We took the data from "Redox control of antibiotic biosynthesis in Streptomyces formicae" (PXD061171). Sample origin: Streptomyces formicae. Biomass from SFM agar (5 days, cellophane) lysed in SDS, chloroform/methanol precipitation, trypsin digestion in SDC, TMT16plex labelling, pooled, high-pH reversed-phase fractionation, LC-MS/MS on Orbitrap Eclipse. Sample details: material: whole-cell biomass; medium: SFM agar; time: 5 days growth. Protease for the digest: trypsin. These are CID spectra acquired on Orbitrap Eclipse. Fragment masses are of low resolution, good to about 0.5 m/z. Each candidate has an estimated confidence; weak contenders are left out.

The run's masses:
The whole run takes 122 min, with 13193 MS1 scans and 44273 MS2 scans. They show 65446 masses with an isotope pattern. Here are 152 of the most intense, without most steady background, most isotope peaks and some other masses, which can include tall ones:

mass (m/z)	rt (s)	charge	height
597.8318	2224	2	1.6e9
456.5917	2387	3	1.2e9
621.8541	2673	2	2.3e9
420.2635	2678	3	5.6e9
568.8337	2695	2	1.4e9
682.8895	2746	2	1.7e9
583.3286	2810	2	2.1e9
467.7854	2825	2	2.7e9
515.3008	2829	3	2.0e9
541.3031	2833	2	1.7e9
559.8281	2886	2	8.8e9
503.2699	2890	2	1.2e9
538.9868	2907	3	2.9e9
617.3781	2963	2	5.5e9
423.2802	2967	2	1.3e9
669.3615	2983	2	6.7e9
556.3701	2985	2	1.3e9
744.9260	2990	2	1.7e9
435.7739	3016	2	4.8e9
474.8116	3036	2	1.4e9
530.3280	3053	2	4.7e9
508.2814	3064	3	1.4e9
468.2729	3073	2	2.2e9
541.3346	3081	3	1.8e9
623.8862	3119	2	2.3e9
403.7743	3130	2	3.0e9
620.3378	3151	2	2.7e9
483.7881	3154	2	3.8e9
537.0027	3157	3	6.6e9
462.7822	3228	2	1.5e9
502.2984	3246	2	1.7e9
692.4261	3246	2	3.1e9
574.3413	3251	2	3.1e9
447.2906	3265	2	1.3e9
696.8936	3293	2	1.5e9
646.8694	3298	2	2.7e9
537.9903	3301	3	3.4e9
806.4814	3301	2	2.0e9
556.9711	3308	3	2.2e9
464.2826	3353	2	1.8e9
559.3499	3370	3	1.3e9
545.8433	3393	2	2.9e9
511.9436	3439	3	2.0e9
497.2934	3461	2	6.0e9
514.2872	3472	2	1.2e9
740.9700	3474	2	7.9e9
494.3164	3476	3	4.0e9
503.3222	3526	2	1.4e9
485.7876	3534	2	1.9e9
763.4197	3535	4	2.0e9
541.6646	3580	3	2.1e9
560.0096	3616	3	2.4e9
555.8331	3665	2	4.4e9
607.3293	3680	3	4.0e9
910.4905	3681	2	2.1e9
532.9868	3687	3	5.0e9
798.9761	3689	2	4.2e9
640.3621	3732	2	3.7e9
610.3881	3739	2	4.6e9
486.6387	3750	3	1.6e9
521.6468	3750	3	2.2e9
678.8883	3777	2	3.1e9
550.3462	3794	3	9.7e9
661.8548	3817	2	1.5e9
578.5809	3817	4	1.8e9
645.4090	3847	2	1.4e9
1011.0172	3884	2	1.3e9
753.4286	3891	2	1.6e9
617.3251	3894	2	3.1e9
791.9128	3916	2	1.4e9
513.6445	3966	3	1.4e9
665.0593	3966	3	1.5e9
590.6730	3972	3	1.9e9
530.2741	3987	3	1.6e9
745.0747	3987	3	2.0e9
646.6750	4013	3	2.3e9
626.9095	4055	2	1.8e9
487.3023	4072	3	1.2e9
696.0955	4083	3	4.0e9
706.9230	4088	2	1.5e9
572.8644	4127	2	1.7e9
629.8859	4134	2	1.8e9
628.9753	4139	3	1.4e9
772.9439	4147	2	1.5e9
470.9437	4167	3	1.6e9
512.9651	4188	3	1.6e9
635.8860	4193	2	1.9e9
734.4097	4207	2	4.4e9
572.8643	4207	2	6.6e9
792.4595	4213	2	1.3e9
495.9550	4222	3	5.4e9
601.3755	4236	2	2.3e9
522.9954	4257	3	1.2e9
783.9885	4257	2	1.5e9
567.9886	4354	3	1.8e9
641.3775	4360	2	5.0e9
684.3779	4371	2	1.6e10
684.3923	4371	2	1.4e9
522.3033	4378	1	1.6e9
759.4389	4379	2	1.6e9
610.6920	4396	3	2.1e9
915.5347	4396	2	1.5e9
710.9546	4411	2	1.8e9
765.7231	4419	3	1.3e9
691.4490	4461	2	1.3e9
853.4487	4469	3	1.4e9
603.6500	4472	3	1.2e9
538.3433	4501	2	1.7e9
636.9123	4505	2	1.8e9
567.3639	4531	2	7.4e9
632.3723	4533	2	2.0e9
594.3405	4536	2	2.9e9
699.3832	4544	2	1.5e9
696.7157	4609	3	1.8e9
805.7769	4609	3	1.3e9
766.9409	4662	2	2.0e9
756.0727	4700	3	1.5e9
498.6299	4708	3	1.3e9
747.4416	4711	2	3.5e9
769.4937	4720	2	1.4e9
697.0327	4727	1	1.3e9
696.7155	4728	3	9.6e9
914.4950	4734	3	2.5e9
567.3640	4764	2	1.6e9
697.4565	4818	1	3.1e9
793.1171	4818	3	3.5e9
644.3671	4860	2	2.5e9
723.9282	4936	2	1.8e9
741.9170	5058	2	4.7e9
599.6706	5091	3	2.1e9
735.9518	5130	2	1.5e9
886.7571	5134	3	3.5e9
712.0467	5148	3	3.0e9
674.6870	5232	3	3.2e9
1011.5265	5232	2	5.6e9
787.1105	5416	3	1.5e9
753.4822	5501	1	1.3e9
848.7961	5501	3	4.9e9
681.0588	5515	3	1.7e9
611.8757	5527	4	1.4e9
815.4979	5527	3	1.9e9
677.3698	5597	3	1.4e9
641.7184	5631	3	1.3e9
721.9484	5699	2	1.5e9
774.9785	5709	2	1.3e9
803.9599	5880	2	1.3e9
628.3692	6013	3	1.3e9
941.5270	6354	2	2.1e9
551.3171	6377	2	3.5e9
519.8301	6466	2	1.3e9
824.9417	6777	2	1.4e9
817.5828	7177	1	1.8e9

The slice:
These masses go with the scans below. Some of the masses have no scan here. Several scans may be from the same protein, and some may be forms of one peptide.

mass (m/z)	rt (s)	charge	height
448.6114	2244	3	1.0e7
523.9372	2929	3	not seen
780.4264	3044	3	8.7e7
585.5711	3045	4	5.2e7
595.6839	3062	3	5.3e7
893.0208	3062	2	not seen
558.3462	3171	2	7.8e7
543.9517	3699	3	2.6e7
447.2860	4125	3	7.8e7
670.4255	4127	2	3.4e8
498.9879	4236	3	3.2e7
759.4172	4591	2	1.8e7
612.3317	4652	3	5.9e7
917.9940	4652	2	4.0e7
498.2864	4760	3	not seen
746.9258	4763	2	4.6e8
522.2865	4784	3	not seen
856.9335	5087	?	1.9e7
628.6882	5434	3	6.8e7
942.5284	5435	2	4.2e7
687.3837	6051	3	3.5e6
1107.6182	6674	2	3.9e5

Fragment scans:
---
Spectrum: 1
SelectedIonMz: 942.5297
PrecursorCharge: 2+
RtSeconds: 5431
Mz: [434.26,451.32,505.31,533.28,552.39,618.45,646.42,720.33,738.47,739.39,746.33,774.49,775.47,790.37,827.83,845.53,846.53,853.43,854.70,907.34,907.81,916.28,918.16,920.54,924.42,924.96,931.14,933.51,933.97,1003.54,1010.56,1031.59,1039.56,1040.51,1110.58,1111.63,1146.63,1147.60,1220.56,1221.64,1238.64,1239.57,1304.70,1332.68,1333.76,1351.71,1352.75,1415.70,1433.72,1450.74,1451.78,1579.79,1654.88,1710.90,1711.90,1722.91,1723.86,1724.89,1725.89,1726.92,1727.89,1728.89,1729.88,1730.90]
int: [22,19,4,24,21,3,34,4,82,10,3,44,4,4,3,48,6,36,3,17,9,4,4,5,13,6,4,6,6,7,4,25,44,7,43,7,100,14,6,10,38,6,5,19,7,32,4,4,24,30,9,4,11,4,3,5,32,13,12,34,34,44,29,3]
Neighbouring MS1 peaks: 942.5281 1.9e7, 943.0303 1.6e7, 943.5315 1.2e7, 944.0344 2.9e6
Peptide call: (tmtpro)-EVLQAWDWTK(tmtpro)
Assignment confidence: high
Explained peaks: b1 (434.26); y1 (451.32); a2 (505.31); b2 (533.28); y2 (552.39); a3 (618.45); b3 (646.42); y3 (738.47); y3 M+1 (739.39); a4 (746.33); b4 (774.49); b4 M+1 (775.47); b5 (845.53); b5 M+1 (846.53); y4 (853.43); precursor-H2O 2+ (933.51); a6 (1003.54); b6 (1031.59); y5 (1039.56); y5 M+1 (1040.51); y6 (1110.58); y6 M+1 (1111.63); b7 (1146.63); b7 M+1 (1147.60); y7-H2O (1220.56); y7-NH3 (1221.64); y7 (1238.64); y7 M+1 (1239.57); a8 (1304.70); b8 (1332.68); y8 (1351.71); y8 M+1 (1352.75); b9-H2O (1415.70); b9 (1433.72); y9 (1450.74); y9 M+1 (1451.78)

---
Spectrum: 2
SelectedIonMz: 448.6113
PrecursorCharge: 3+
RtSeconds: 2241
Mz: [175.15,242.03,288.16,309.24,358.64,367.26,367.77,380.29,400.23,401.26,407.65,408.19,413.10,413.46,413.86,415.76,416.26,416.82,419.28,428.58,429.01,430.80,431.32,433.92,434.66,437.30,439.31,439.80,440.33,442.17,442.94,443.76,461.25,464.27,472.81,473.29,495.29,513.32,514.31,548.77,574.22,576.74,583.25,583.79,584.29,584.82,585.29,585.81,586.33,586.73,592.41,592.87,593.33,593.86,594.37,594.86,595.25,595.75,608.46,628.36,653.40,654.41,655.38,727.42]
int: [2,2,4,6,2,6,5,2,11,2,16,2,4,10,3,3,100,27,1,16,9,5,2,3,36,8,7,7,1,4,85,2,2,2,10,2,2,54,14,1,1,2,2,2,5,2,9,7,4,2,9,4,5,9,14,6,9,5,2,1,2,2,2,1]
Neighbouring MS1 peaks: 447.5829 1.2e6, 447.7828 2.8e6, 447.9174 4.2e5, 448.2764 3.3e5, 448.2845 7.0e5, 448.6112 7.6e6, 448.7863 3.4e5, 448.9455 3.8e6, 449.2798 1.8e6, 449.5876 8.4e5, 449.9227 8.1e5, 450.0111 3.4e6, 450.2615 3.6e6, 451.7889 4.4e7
Peptide call: (tmtpro)-RRVDLPAGR
Assignment confidence: high
Explained peaks: y4 (400.23); y4 M+1 (401.26); b4-H2O 2+ or b4-NH3 2+ (407.65); b4 2+ (416.26); b5 2+ (472.81); y5 (513.32); y5 M+1 (514.31); b8 2+ (585.29)

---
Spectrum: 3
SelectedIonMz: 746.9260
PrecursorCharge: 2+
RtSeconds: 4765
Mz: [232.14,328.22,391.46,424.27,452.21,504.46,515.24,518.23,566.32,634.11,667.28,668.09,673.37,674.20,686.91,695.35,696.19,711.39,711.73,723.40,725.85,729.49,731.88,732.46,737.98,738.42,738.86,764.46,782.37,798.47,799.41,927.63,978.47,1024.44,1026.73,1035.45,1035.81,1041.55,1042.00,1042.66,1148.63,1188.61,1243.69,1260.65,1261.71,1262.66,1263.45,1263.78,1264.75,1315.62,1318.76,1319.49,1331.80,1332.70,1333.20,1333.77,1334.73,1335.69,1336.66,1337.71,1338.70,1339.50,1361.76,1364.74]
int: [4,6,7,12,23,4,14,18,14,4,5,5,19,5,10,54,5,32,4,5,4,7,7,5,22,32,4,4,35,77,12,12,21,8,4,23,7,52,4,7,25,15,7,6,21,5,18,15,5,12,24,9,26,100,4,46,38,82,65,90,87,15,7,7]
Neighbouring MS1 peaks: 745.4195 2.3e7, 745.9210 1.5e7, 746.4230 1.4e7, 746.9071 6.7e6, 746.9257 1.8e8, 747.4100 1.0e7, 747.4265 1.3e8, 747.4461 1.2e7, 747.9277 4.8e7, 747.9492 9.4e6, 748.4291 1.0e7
Peptide call: (tmtpro)-FNESPVGLLGR
Assignment confidence: high
Explained peaks: y2 (232.14); y3-NH3 (328.22); a1 (424.27); b1 (452.21); y5 (515.24); b2 (566.32); a3 (667.28); b3 (695.35); b3 M+1 (696.19); y7 (711.39); precursor-H2O 2+ (737.98); b4-H2O (764.46); b4 (782.37); y8 (798.47); y8 M+1 (799.41); y9 (927.63); b6 (978.47); y10-NH3 (1024.44); b7 (1035.45); y10 (1041.55); b8 (1148.63); b9-H2O (1243.69); b9 (1261.71); b9 M+1 (1262.66); b10 (1318.76)

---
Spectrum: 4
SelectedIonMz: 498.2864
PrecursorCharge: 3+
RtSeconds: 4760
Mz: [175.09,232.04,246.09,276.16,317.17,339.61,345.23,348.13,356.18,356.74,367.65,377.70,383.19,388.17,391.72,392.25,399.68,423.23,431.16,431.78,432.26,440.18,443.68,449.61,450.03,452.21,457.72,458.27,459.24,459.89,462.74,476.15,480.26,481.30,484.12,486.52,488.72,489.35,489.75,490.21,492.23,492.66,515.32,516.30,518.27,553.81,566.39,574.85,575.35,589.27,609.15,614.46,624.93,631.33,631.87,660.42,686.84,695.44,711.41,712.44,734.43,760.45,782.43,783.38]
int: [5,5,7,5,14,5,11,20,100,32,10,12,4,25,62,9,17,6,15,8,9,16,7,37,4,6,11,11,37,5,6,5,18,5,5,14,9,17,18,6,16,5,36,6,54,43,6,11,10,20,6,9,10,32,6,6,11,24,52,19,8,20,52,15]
The same neutral mass as scan 3, at another charge and at about the same time. The peaks in common include scan 3's b1, b2, b3, b4, y2, y5 and y7.
Peptide call: (tmtpro)-FNESPVGLLGR
Assignment confidence: high
Explained peaks: y1 (175.09); y2 (232.04); y3 (345.23); y7 2+ (356.18); y8 2+ (399.68); b5 2+ or y4-H2O (440.18); b1 (452.21); y4 (458.27); b6 2+ (489.75); y5 (515.32); y5 M+1 (516.30); b7 2+ (518.27); b2 (566.39); b8 2+ (574.85); y6 (614.46); b9 2+ (631.33); b3 (695.44); y7 (711.41); y7 M+1 (712.44); b4 (782.43); b4 M+1 (783.38)

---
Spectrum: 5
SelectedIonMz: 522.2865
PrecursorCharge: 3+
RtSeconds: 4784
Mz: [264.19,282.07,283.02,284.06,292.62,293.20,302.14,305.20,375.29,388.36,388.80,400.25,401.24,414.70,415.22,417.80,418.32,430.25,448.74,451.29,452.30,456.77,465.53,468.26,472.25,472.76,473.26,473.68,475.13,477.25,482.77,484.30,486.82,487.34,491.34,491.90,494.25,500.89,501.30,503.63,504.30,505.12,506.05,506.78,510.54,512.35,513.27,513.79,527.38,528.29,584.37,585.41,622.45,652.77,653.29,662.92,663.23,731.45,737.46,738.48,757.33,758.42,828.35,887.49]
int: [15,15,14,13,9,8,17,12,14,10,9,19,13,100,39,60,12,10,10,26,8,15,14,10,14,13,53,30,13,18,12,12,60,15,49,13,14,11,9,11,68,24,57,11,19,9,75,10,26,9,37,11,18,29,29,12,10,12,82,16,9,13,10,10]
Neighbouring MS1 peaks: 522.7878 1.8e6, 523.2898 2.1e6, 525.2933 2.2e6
Peptide call: (tmtpro)-FVADPFGPPGTR
Assignment confidence: high
Explained peaks: y6 2+ (292.62); y8 2+ (414.70); y4 (430.25); y9 2+ (472.25); b6 2+ (491.34); y5 (527.38); y5 M+1 (528.29); y6 (584.37); y6 M+1 (585.41); b3 (622.45); y7 (731.45); b4 (737.46); b4 M+1 (738.48); y8 (828.35)

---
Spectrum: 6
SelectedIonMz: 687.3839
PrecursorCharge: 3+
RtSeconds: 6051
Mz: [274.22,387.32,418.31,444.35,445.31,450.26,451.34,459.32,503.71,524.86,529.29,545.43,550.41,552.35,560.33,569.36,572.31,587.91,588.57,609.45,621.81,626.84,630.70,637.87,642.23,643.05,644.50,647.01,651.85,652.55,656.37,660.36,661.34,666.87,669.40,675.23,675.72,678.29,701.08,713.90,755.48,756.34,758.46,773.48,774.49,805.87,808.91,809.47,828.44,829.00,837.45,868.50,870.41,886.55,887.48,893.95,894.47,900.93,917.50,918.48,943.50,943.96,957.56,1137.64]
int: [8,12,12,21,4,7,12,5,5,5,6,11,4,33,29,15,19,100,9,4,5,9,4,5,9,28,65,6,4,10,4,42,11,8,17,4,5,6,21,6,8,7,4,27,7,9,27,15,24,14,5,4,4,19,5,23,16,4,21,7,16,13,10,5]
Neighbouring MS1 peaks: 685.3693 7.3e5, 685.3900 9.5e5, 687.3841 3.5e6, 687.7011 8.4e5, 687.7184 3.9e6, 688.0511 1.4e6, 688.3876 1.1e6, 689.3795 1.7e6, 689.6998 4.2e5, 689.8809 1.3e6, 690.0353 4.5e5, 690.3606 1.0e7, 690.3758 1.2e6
Peptide call: (tmtpro)-LPEDSAWALLDTGIVR
Assignment confidence: high
Explained peaks: y2 (274.22); y3 (387.32); b1 (418.31); y4 (444.35); y4 M+1 (445.31); y5 (545.43); b7 2+ (552.35); y10 2+ (572.31); b8 2+ (587.91); b9 2+ or b3 (644.50); y6 (660.36); y6 M+1 (661.34); b10 2+ (701.08); y7-H2O (755.48); b11 2+ (758.46); y7 (773.48); y7 M+1 (774.49); b12 2+ (808.91); b5-H2O or b13-H2O 2+ (828.44); b13 2+ (837.45); y8-H2O (868.50); y8 (886.55); y8 M+1 (887.48); b14 2+ (893.95); b6 (917.50); b6 M+1 (918.48); b15 2+ (943.50); y9 (957.56)

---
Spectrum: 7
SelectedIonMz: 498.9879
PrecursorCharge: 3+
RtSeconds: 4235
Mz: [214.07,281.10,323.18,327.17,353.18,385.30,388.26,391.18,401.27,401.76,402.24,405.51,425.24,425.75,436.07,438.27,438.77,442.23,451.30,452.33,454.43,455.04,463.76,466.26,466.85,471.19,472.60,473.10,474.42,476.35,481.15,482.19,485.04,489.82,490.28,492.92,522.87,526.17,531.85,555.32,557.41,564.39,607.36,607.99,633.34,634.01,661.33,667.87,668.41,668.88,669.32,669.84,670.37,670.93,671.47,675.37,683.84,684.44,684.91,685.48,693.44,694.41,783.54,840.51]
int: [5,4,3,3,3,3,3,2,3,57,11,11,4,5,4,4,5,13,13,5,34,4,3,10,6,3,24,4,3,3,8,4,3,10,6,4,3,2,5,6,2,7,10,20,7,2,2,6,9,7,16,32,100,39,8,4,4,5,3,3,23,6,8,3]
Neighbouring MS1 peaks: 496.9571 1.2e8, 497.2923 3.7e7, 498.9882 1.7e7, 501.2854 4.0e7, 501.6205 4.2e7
Peptide call: (tmtpro)-RLLDELK(tmtpro)
Assignment confidence: fairly high
Explained peaks: b4 2+ (401.76); y1 (451.30); y1 M+1 (452.33); b5 2+ (466.26); y2 (564.39); b3-H2O (669.32); b3-NH3 (670.37); y3 (693.44); y3 M+1 (694.41)

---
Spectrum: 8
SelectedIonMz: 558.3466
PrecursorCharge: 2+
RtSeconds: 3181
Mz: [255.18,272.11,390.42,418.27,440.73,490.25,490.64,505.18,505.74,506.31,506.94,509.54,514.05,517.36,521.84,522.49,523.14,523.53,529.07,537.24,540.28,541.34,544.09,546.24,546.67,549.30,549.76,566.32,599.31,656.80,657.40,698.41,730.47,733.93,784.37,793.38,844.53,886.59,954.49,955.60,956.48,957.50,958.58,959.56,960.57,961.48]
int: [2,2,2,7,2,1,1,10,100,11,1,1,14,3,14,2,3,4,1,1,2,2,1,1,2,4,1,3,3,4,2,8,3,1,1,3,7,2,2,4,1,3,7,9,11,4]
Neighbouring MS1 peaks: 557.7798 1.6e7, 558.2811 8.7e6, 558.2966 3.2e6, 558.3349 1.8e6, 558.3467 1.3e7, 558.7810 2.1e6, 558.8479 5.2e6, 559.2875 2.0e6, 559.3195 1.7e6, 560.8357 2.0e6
Peptide call: (tmtpro)-IVGGVNPR
Assignment confidence: low
Explained peaks: y2-NH3 (255.18); b1 (418.27); b2 (517.36); precursor-H2O 2+ (549.30); y6 (599.31); y7 (698.41); b5 (730.47); b6 (844.53)

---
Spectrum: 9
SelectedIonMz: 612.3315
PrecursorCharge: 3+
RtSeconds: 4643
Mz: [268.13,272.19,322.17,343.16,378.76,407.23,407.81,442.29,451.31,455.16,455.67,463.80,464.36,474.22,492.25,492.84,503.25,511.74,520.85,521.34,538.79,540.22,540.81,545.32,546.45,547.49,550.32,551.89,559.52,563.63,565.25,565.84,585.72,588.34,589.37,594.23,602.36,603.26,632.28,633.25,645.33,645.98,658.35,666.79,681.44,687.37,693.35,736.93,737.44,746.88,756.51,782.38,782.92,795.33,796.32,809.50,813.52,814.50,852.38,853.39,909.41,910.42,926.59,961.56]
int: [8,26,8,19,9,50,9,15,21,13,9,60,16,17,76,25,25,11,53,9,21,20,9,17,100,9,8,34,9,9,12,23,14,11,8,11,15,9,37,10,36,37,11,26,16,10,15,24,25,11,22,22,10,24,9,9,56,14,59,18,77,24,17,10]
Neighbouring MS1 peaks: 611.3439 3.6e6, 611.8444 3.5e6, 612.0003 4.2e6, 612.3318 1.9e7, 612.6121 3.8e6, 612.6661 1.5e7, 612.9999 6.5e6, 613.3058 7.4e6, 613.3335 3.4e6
Peptide call: (tmtpro)-AGIPLGLGGYEC(cam)APR
Assignment confidence: high
Explained peaks: y2 (272.19); y3 (343.16); y8 2+ (455.16); b7 2+ (463.80); b8 2+ (492.25); y4 (503.25); b9 2+ (520.85); y10 2+ (540.22); b3 (546.45); b3 M+1 (547.49); b10 2+ (602.36); y5 (632.28); y5 M+1 (633.25); y12 2+ (645.33); b12 2+ (746.88); b5 (756.51); b13 2+ (782.38); y6 (795.33); y6 M+1 (796.32); b6 (813.52); b6 M+1 (814.50); y7 (852.38); y7 M+1 (853.39); y8 (909.41); y8 M+1 (910.42); b7 (926.59)

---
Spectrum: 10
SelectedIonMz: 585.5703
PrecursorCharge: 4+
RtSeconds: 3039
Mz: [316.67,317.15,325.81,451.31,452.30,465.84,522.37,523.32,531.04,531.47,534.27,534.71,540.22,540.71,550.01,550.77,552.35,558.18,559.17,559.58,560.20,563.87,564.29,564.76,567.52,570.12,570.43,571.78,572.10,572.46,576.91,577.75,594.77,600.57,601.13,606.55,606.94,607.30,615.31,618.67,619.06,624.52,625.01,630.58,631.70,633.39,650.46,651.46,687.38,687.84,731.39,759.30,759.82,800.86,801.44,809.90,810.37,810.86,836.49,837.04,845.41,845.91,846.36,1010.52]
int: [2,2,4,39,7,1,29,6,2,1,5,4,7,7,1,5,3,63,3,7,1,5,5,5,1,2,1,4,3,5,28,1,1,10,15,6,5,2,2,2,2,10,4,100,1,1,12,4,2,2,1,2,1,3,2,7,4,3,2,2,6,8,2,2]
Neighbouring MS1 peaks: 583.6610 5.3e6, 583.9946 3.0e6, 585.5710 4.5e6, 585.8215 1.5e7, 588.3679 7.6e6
Peptide call: (tmtpro)-TMGHAGAIVSGSSGTAQAK(tmtpro)
Assignment confidence: high
Explained peaks: y1 (451.31); y1 M+1 (452.30); y2 (522.37); y2 M+1 (523.32); b9 2+ (571.78); y16-H2O 3+ (576.91); b10 2+ (615.31); y3 (650.46); y3 M+1 (651.46); b15 2+ (809.90); b16 2+ (845.91)

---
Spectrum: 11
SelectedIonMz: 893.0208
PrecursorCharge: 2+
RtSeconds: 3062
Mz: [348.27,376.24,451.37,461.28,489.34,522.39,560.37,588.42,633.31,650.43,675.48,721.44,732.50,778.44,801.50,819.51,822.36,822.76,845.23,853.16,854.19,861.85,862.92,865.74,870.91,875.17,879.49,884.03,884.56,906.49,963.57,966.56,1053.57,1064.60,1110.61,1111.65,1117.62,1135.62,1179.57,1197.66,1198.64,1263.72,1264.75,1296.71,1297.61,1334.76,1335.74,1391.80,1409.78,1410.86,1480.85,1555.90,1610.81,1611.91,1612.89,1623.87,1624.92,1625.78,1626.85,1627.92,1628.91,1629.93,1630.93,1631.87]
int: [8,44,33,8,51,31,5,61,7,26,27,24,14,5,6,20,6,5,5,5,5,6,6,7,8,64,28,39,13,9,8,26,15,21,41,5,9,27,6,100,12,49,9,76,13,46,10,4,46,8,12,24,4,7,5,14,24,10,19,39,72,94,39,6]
Relative to scan 10, this peptide measures about 554.23 Da lighter. Shared peaks include scan 10's y1, y2 and y3.
Peptide call: (tmtpro)-AIVSGSSGTAQAK(tmtpro)
Assignment confidence: high
Explained peaks: a1 (348.27); b1 (376.24); y1 (451.37); a2 (461.28); b2 (489.34); y2 (522.39); a3 (560.37); b3 (588.42); y3-NH3 (633.31); y3 (650.43); b4 (675.48); y4 (721.44); b5 (732.50); b6-H2O (801.50); b6 (819.51); y5 (822.36); y6 (879.49); precursor-H2O 2+ (884.03); b7 (906.49); b8 (963.57); y7 (966.56); y8 (1053.57); b9 (1064.60); y9 (1110.61); y9 M+1 (1111.65); b10-H2O (1117.62); b10 (1135.62); y10-H2O (1179.57); y10 (1197.66); y10 M+1 (1198.64); b11 (1263.72); b11 M+1 (1264.75); y11 (1296.71); y11 M+1 (1297.61); b12 (1334.76); b12 M+1 (1335.74); y12-H2O (1391.80); y12 (1409.78); y12 M+1 (1410.86)

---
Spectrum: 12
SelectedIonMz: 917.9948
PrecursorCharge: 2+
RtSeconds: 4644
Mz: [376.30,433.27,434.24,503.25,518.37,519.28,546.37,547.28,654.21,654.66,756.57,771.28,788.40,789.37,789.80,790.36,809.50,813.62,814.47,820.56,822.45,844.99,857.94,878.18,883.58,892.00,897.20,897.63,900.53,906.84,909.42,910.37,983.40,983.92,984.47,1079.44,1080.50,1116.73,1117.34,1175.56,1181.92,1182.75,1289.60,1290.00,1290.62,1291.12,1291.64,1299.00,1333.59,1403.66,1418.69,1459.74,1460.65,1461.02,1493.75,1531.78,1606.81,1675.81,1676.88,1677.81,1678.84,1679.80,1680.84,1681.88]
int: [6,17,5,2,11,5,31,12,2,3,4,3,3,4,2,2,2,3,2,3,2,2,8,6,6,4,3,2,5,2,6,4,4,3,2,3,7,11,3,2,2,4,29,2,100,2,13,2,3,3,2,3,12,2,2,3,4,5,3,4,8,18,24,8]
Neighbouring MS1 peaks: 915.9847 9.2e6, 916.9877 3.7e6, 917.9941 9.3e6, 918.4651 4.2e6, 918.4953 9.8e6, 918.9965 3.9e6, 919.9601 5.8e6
Same neutral mass as scan 9, at another charge and at about the same time. Shared peaks include scan 9's b3, b5, b6, y4 and y8.
Peptide call: (tmtpro)-AGIPLGLGGYEC(cam)APR
Assignment confidence: high
Explained peaks: b1 (376.30); b2 (433.27); b2 M+1 (434.24); y4 (503.25); a3 (518.37); b3 (546.37); b3 M+1 (547.28); b5 (756.57); b6 (813.62); y8 (909.42); y8 M+1 (910.37); y10 (1079.44); y11-NH3 (1175.56); y12 (1289.60); y14 (1459.74)

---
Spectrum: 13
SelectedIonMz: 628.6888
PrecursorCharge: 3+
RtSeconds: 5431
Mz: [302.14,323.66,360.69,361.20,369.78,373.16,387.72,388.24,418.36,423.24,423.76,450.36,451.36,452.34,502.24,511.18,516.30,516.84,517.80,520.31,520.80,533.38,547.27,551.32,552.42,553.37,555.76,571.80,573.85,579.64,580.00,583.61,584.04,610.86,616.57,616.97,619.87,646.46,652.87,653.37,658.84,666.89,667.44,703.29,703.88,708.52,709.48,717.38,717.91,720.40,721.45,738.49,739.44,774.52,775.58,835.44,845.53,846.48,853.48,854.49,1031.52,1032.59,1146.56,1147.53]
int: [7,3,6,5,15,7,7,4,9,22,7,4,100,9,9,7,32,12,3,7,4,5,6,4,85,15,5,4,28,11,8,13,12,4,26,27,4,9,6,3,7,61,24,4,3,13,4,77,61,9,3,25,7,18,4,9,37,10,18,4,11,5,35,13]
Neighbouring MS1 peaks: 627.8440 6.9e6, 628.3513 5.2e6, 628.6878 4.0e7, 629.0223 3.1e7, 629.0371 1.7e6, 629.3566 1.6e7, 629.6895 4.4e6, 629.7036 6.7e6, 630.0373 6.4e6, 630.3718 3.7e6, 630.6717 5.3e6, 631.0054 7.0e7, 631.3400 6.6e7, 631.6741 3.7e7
The same neutral mass as scan 1, at another charge and at about the same time. Recurring here: scan 1's b4, b5, b6, b7, y1, y2, y3 and y4.
Peptide call: (tmtpro)-EVLQAWDWTK(tmtpro)
Assignment confidence: high
Explained peaks: y3 2+ (369.78); b5 2+ (423.24); y1 (451.36); y1 M+1 (452.34); b6 2+ (516.30); y5 2+ (520.31); b2 (533.38); y2 (552.42); y2 M+1 (553.37); y6 2+ (555.76); b7 2+ (573.85); y7-H2O 2+ (610.86); y7 2+ (619.87); b3 (646.46); b8 2+ (666.89); b9-H2O 2+ (708.52); b9 2+ (717.38); y3-H2O (720.40); y3 (738.49); y3 M+1 (739.44); b4 (774.52); b4 M+1 (775.58); y4-H2O (835.44); b5 (845.53); b5 M+1 (846.48); y4 (853.48); y4 M+1 (854.49); b6 (1031.52); b6 M+1 (1032.59); b7 (1146.56); b7 M+1 (1147.53)

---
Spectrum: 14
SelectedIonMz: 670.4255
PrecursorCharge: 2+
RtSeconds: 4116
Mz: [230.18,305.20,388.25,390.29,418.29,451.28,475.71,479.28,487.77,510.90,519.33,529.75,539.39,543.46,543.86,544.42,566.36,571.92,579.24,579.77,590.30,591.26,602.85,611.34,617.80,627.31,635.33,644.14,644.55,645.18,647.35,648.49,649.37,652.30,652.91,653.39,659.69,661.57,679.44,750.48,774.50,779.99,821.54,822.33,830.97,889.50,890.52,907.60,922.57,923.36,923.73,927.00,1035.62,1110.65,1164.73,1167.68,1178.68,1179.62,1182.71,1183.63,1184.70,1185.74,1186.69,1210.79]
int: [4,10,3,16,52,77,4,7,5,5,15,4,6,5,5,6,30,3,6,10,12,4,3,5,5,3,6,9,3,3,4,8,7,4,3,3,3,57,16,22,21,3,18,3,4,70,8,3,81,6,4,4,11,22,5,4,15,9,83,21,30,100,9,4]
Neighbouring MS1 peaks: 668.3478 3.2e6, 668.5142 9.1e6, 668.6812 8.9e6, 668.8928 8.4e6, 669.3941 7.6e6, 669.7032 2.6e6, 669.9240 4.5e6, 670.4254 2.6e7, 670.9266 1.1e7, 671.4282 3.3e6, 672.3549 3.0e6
Peptide call: (tmtpro)-ITAALDK(tmtpro)
Assignment confidence: high
Explained peaks: a1 (390.29); b1 (418.29); y1 (451.28); b2 (519.33); y2 (566.36); b3 (590.30); b3 M+1 (591.26); precursor-H2O 2+ (661.57); y3 (679.44); y4 (750.48); b5 (774.50); y5 (821.54); b6 (889.50); b6 M+1 (890.52); y6 (922.57)

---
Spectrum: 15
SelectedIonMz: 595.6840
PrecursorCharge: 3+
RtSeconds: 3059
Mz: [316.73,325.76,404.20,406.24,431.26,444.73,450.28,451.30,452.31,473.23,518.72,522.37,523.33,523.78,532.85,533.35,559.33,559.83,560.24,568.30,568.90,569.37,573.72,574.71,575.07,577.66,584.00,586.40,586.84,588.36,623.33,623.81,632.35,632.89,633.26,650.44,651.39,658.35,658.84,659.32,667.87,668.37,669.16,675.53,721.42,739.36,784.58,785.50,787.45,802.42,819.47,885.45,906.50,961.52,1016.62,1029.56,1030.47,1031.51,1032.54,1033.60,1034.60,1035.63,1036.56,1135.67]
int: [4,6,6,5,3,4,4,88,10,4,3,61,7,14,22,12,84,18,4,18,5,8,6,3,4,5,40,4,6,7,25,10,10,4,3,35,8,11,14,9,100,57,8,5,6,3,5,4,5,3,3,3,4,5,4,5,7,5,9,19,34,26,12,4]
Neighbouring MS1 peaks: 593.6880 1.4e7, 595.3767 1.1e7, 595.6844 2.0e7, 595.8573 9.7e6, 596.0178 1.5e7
Same neutral mass as scan 11, at another charge and at about the same time. The peaks in common include that scan's b4, b6, b7, b10, y1, y2, y3 and y4.
Peptide call: (tmtpro)-AIVSGSSGTAQAK(tmtpro)
Assignment confidence: high
Explained peaks: y1 (451.30); y1 M+1 (452.31); y2 (522.37); y2 M+1 (523.33); b9-H2O 2+ (523.78); b9 2+ (532.85); b10-H2O 2+ (559.33); b10 2+ (568.30); b3 (588.36); b11-H2O 2+ (623.33); b11 2+ or y3-H2O (632.35); y3 (650.44); y3 M+1 (651.39); b12-H2O 2+ (658.84); b12 2+ (667.87); b4 (675.53); y4 (721.42); b6 (819.47); b7 (906.50); b10 (1135.67)

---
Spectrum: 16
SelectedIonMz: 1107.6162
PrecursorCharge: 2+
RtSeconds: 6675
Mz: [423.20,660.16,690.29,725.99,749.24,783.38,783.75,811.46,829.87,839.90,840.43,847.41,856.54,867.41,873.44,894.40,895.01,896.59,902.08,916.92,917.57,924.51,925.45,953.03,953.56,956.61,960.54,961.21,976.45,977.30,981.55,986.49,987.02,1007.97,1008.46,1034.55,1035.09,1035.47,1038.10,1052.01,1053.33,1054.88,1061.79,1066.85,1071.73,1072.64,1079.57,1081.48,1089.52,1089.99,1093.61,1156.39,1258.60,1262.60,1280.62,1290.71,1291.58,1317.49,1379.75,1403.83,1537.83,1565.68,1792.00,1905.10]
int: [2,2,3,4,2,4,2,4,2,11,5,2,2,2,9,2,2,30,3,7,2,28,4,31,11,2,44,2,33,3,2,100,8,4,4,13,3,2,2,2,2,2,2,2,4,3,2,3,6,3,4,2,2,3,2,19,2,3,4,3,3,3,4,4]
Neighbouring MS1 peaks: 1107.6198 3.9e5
Peptide call: (tmtpro)-YETLLPSTAVADLLIYQ
Assignment confidence: fairly high
Explained peaks: y3 (423.20); a4 (783.38); b4 (811.46); a5 (896.59); b5 (924.51); b5 M+1 (925.45); y10-NH3 (1089.52); b9-H2O (1262.60); b9 (1280.62); y12 (1290.71); y12 M+1 (1291.58); b10 (1379.75); y13 (1403.83); a12 (1537.83); b14 (1792.00); b15 (1905.10)

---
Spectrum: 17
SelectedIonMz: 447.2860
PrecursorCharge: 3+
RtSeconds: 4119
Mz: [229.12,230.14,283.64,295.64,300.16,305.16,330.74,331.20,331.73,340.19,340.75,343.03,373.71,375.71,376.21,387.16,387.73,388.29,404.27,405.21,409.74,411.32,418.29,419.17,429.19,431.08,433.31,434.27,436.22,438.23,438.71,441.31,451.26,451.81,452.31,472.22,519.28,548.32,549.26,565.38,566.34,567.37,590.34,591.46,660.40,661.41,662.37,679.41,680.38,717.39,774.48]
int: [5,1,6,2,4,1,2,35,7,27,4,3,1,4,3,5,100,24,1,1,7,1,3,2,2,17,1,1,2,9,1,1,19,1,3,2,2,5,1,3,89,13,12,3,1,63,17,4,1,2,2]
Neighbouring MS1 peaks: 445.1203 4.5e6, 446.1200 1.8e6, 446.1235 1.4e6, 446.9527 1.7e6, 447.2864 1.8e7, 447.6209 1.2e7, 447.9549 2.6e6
The same neutral mass as scan 14, in a different charge state and at about the same time. The peaks in common include scan 14's b1, b3, b5, y1, y2 and y3.
Peptide call: (tmtpro)-ITAALDK(tmtpro)
Assignment confidence: high
Explained peaks: y2 2+ (283.64); b4 2+ (331.20); y3 2+ (340.19); y4 2+ (375.71); b5 2+ (387.73); b1 (418.29); y1 (451.26); y2-H2O (548.32); y2-H2O M+1 (549.26); y2 (566.34); y2 M+1 (567.37); b3 (590.34); b3 M+1 (591.46); b4 (661.41); y3 (679.41); y3 M+1 (680.38); b5 (774.48)

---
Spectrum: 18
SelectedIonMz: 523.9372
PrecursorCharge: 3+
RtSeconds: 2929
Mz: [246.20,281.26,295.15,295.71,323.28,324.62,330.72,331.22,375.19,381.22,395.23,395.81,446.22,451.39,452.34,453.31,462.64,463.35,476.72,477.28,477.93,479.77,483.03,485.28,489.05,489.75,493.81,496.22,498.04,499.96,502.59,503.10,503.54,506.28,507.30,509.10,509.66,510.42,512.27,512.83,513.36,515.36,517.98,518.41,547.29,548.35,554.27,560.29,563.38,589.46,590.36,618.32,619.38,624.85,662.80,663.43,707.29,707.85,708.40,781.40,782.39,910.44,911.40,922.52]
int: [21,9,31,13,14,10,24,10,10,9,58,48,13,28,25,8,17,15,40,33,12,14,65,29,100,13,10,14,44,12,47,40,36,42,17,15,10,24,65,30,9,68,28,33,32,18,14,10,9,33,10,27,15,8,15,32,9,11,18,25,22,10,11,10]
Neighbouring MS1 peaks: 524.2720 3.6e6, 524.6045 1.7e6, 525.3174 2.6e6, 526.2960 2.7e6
Peptide call: (tmtpro)-FHAEYATAEAR
Assignment confidence: high
Explained peaks: y2 (246.20); b2 2+ (295.15); b3 2+ (330.72); y3 (375.19); b4 2+ (395.23); y4 (446.22); b5 2+ (476.72); b6 2+ (512.27); precursor-H2O 3+ (517.98); y5 (547.29); b2 or b8-H2O 2+ (589.46); y6 (618.32); b9 2+ (662.80); y7 (781.40); y8 (910.44)

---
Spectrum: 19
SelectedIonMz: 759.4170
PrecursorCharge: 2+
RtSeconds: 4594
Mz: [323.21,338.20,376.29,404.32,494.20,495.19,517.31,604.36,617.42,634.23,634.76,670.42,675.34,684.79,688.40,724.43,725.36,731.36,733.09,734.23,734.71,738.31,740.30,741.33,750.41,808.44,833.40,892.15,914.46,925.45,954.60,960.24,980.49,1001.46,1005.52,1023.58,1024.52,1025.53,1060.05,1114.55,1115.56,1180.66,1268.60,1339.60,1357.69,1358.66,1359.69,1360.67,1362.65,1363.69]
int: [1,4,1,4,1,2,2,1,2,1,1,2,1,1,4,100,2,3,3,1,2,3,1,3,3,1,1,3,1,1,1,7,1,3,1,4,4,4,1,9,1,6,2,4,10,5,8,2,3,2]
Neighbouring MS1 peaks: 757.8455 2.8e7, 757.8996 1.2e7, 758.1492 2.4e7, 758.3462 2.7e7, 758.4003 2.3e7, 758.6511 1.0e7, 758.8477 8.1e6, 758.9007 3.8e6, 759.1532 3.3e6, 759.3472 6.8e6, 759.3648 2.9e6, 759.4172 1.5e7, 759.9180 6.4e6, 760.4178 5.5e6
Peptide call: (tmtpro)-VLSGFATAEYR
Assignment confidence: fairly high
Explained peaks: y2 (338.20); b1 (404.32); precursor-H2O 2+ (750.41); y9 (1001.46); a8 (1023.58); y10 (1114.55); y10 M+1 (1115.56); b9 (1180.66)

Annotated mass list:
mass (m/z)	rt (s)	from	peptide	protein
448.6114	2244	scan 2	(tmtpro)-RRVDLPAGR	TldE/PmbA family protein, Actinobacterial subgroup (A0A291Q4N7)
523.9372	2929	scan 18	(tmtpro)-FHAEYATAEAR	Pigment protein (A0A291QNQ0)
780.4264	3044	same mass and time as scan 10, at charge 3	(tmtpro)-TMGHAGAIVSGSSGTAQAK(tmtpro)	sucD
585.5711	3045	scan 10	(tmtpro)-TMGHAGAIVSGSSGTAQAK(tmtpro)	sucD
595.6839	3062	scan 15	(tmtpro)-AIVSGSSGTAQAK(tmtpro)	sucD
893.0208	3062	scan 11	(tmtpro)-AIVSGSSGTAQAK(tmtpro)	sucD
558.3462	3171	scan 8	(tmtpro)-IVGGVNPR (uncertain)	sucD, if the peptide is right
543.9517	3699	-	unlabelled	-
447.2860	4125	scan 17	(tmtpro)-ITAALDK(tmtpro)	NTP pyrophosphohydrolase MazG putative catalytic core domain-containing protein (A0A291Q7U5)
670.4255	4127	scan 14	(tmtpro)-ITAALDK(tmtpro)	NTP pyrophosphohydrolase MazG putative catalytic core domain-containing protein (A0A291Q7U5)
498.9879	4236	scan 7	(tmtpro)-RLLDELK(tmtpro)	Pigment protein (A0A291QNQ0)
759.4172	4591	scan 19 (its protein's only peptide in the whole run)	(tmtpro)-VLSGFATAEYR	Transcriptional regulator, DeoR family (A0A291QHI3) (rests on one peptide)
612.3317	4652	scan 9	(tmtpro)-AGIPLGLGGYEC(cam)APR	Pigment protein (A0A291QNQ0)
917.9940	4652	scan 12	(tmtpro)-AGIPLGLGGYEC(cam)APR	Pigment protein (A0A291QNQ0)
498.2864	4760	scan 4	(tmtpro)-FNESPVGLLGR	TldE/PmbA family protein, Actinobacterial subgroup (A0A291Q4N7)
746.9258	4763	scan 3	(tmtpro)-FNESPVGLLGR	TldE/PmbA family protein, Actinobacterial subgroup (A0A291Q4N7)
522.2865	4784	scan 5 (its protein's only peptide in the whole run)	(tmtpro)-FVADPFGPPGTR	Siderophore biosynthesis non-ribosomal peptide synthetase modules, Bacillibactin synthetase component F (A0A291Q2H8) (rests on one peptide)
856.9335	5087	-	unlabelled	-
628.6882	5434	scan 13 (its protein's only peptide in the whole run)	(tmtpro)-EVLQAWDWTK(tmtpro)	Putative integral membrane protein (A0A291QCX0) (rests on one peptide)
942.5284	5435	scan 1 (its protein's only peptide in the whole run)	(tmtpro)-EVLQAWDWTK(tmtpro)	Putative integral membrane protein (A0A291QCX0) (rests on one peptide)
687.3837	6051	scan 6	(tmtpro)-LPEDSAWALLDTGIVR	Pigment protein (A0A291QNQ0)
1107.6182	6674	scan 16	(tmtpro)-YETLLPSTAVADLLIYQ	TldE/PmbA family protein, Actinobacterial subgroup (A0A291Q4N7)

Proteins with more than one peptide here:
- Scans 2, 3, 4 and 16: 3 peptides of TldE/PmbA family protein, Actinobacterial subgroup (KY5_1722, A0A291Q4N7). These scans cover residues 220-245 and 413-423 of its 464 residues.
- Scans 6, 7, 9, 12 and 18: 4 peptides of Pigment protein (KY5_8117, A0A291QNQ0). These scans cover residues 40-70, 249-255 and 274-284 of its 392 residues.
- Scans 10, 11 and 15: 2 peptides of Succinate--CoA ligase [ADP-forming] subunit alpha (sucD, A0A291QEC2). These scans cover residues 248-266 of its 294 residues. Scan 8 may belong here too.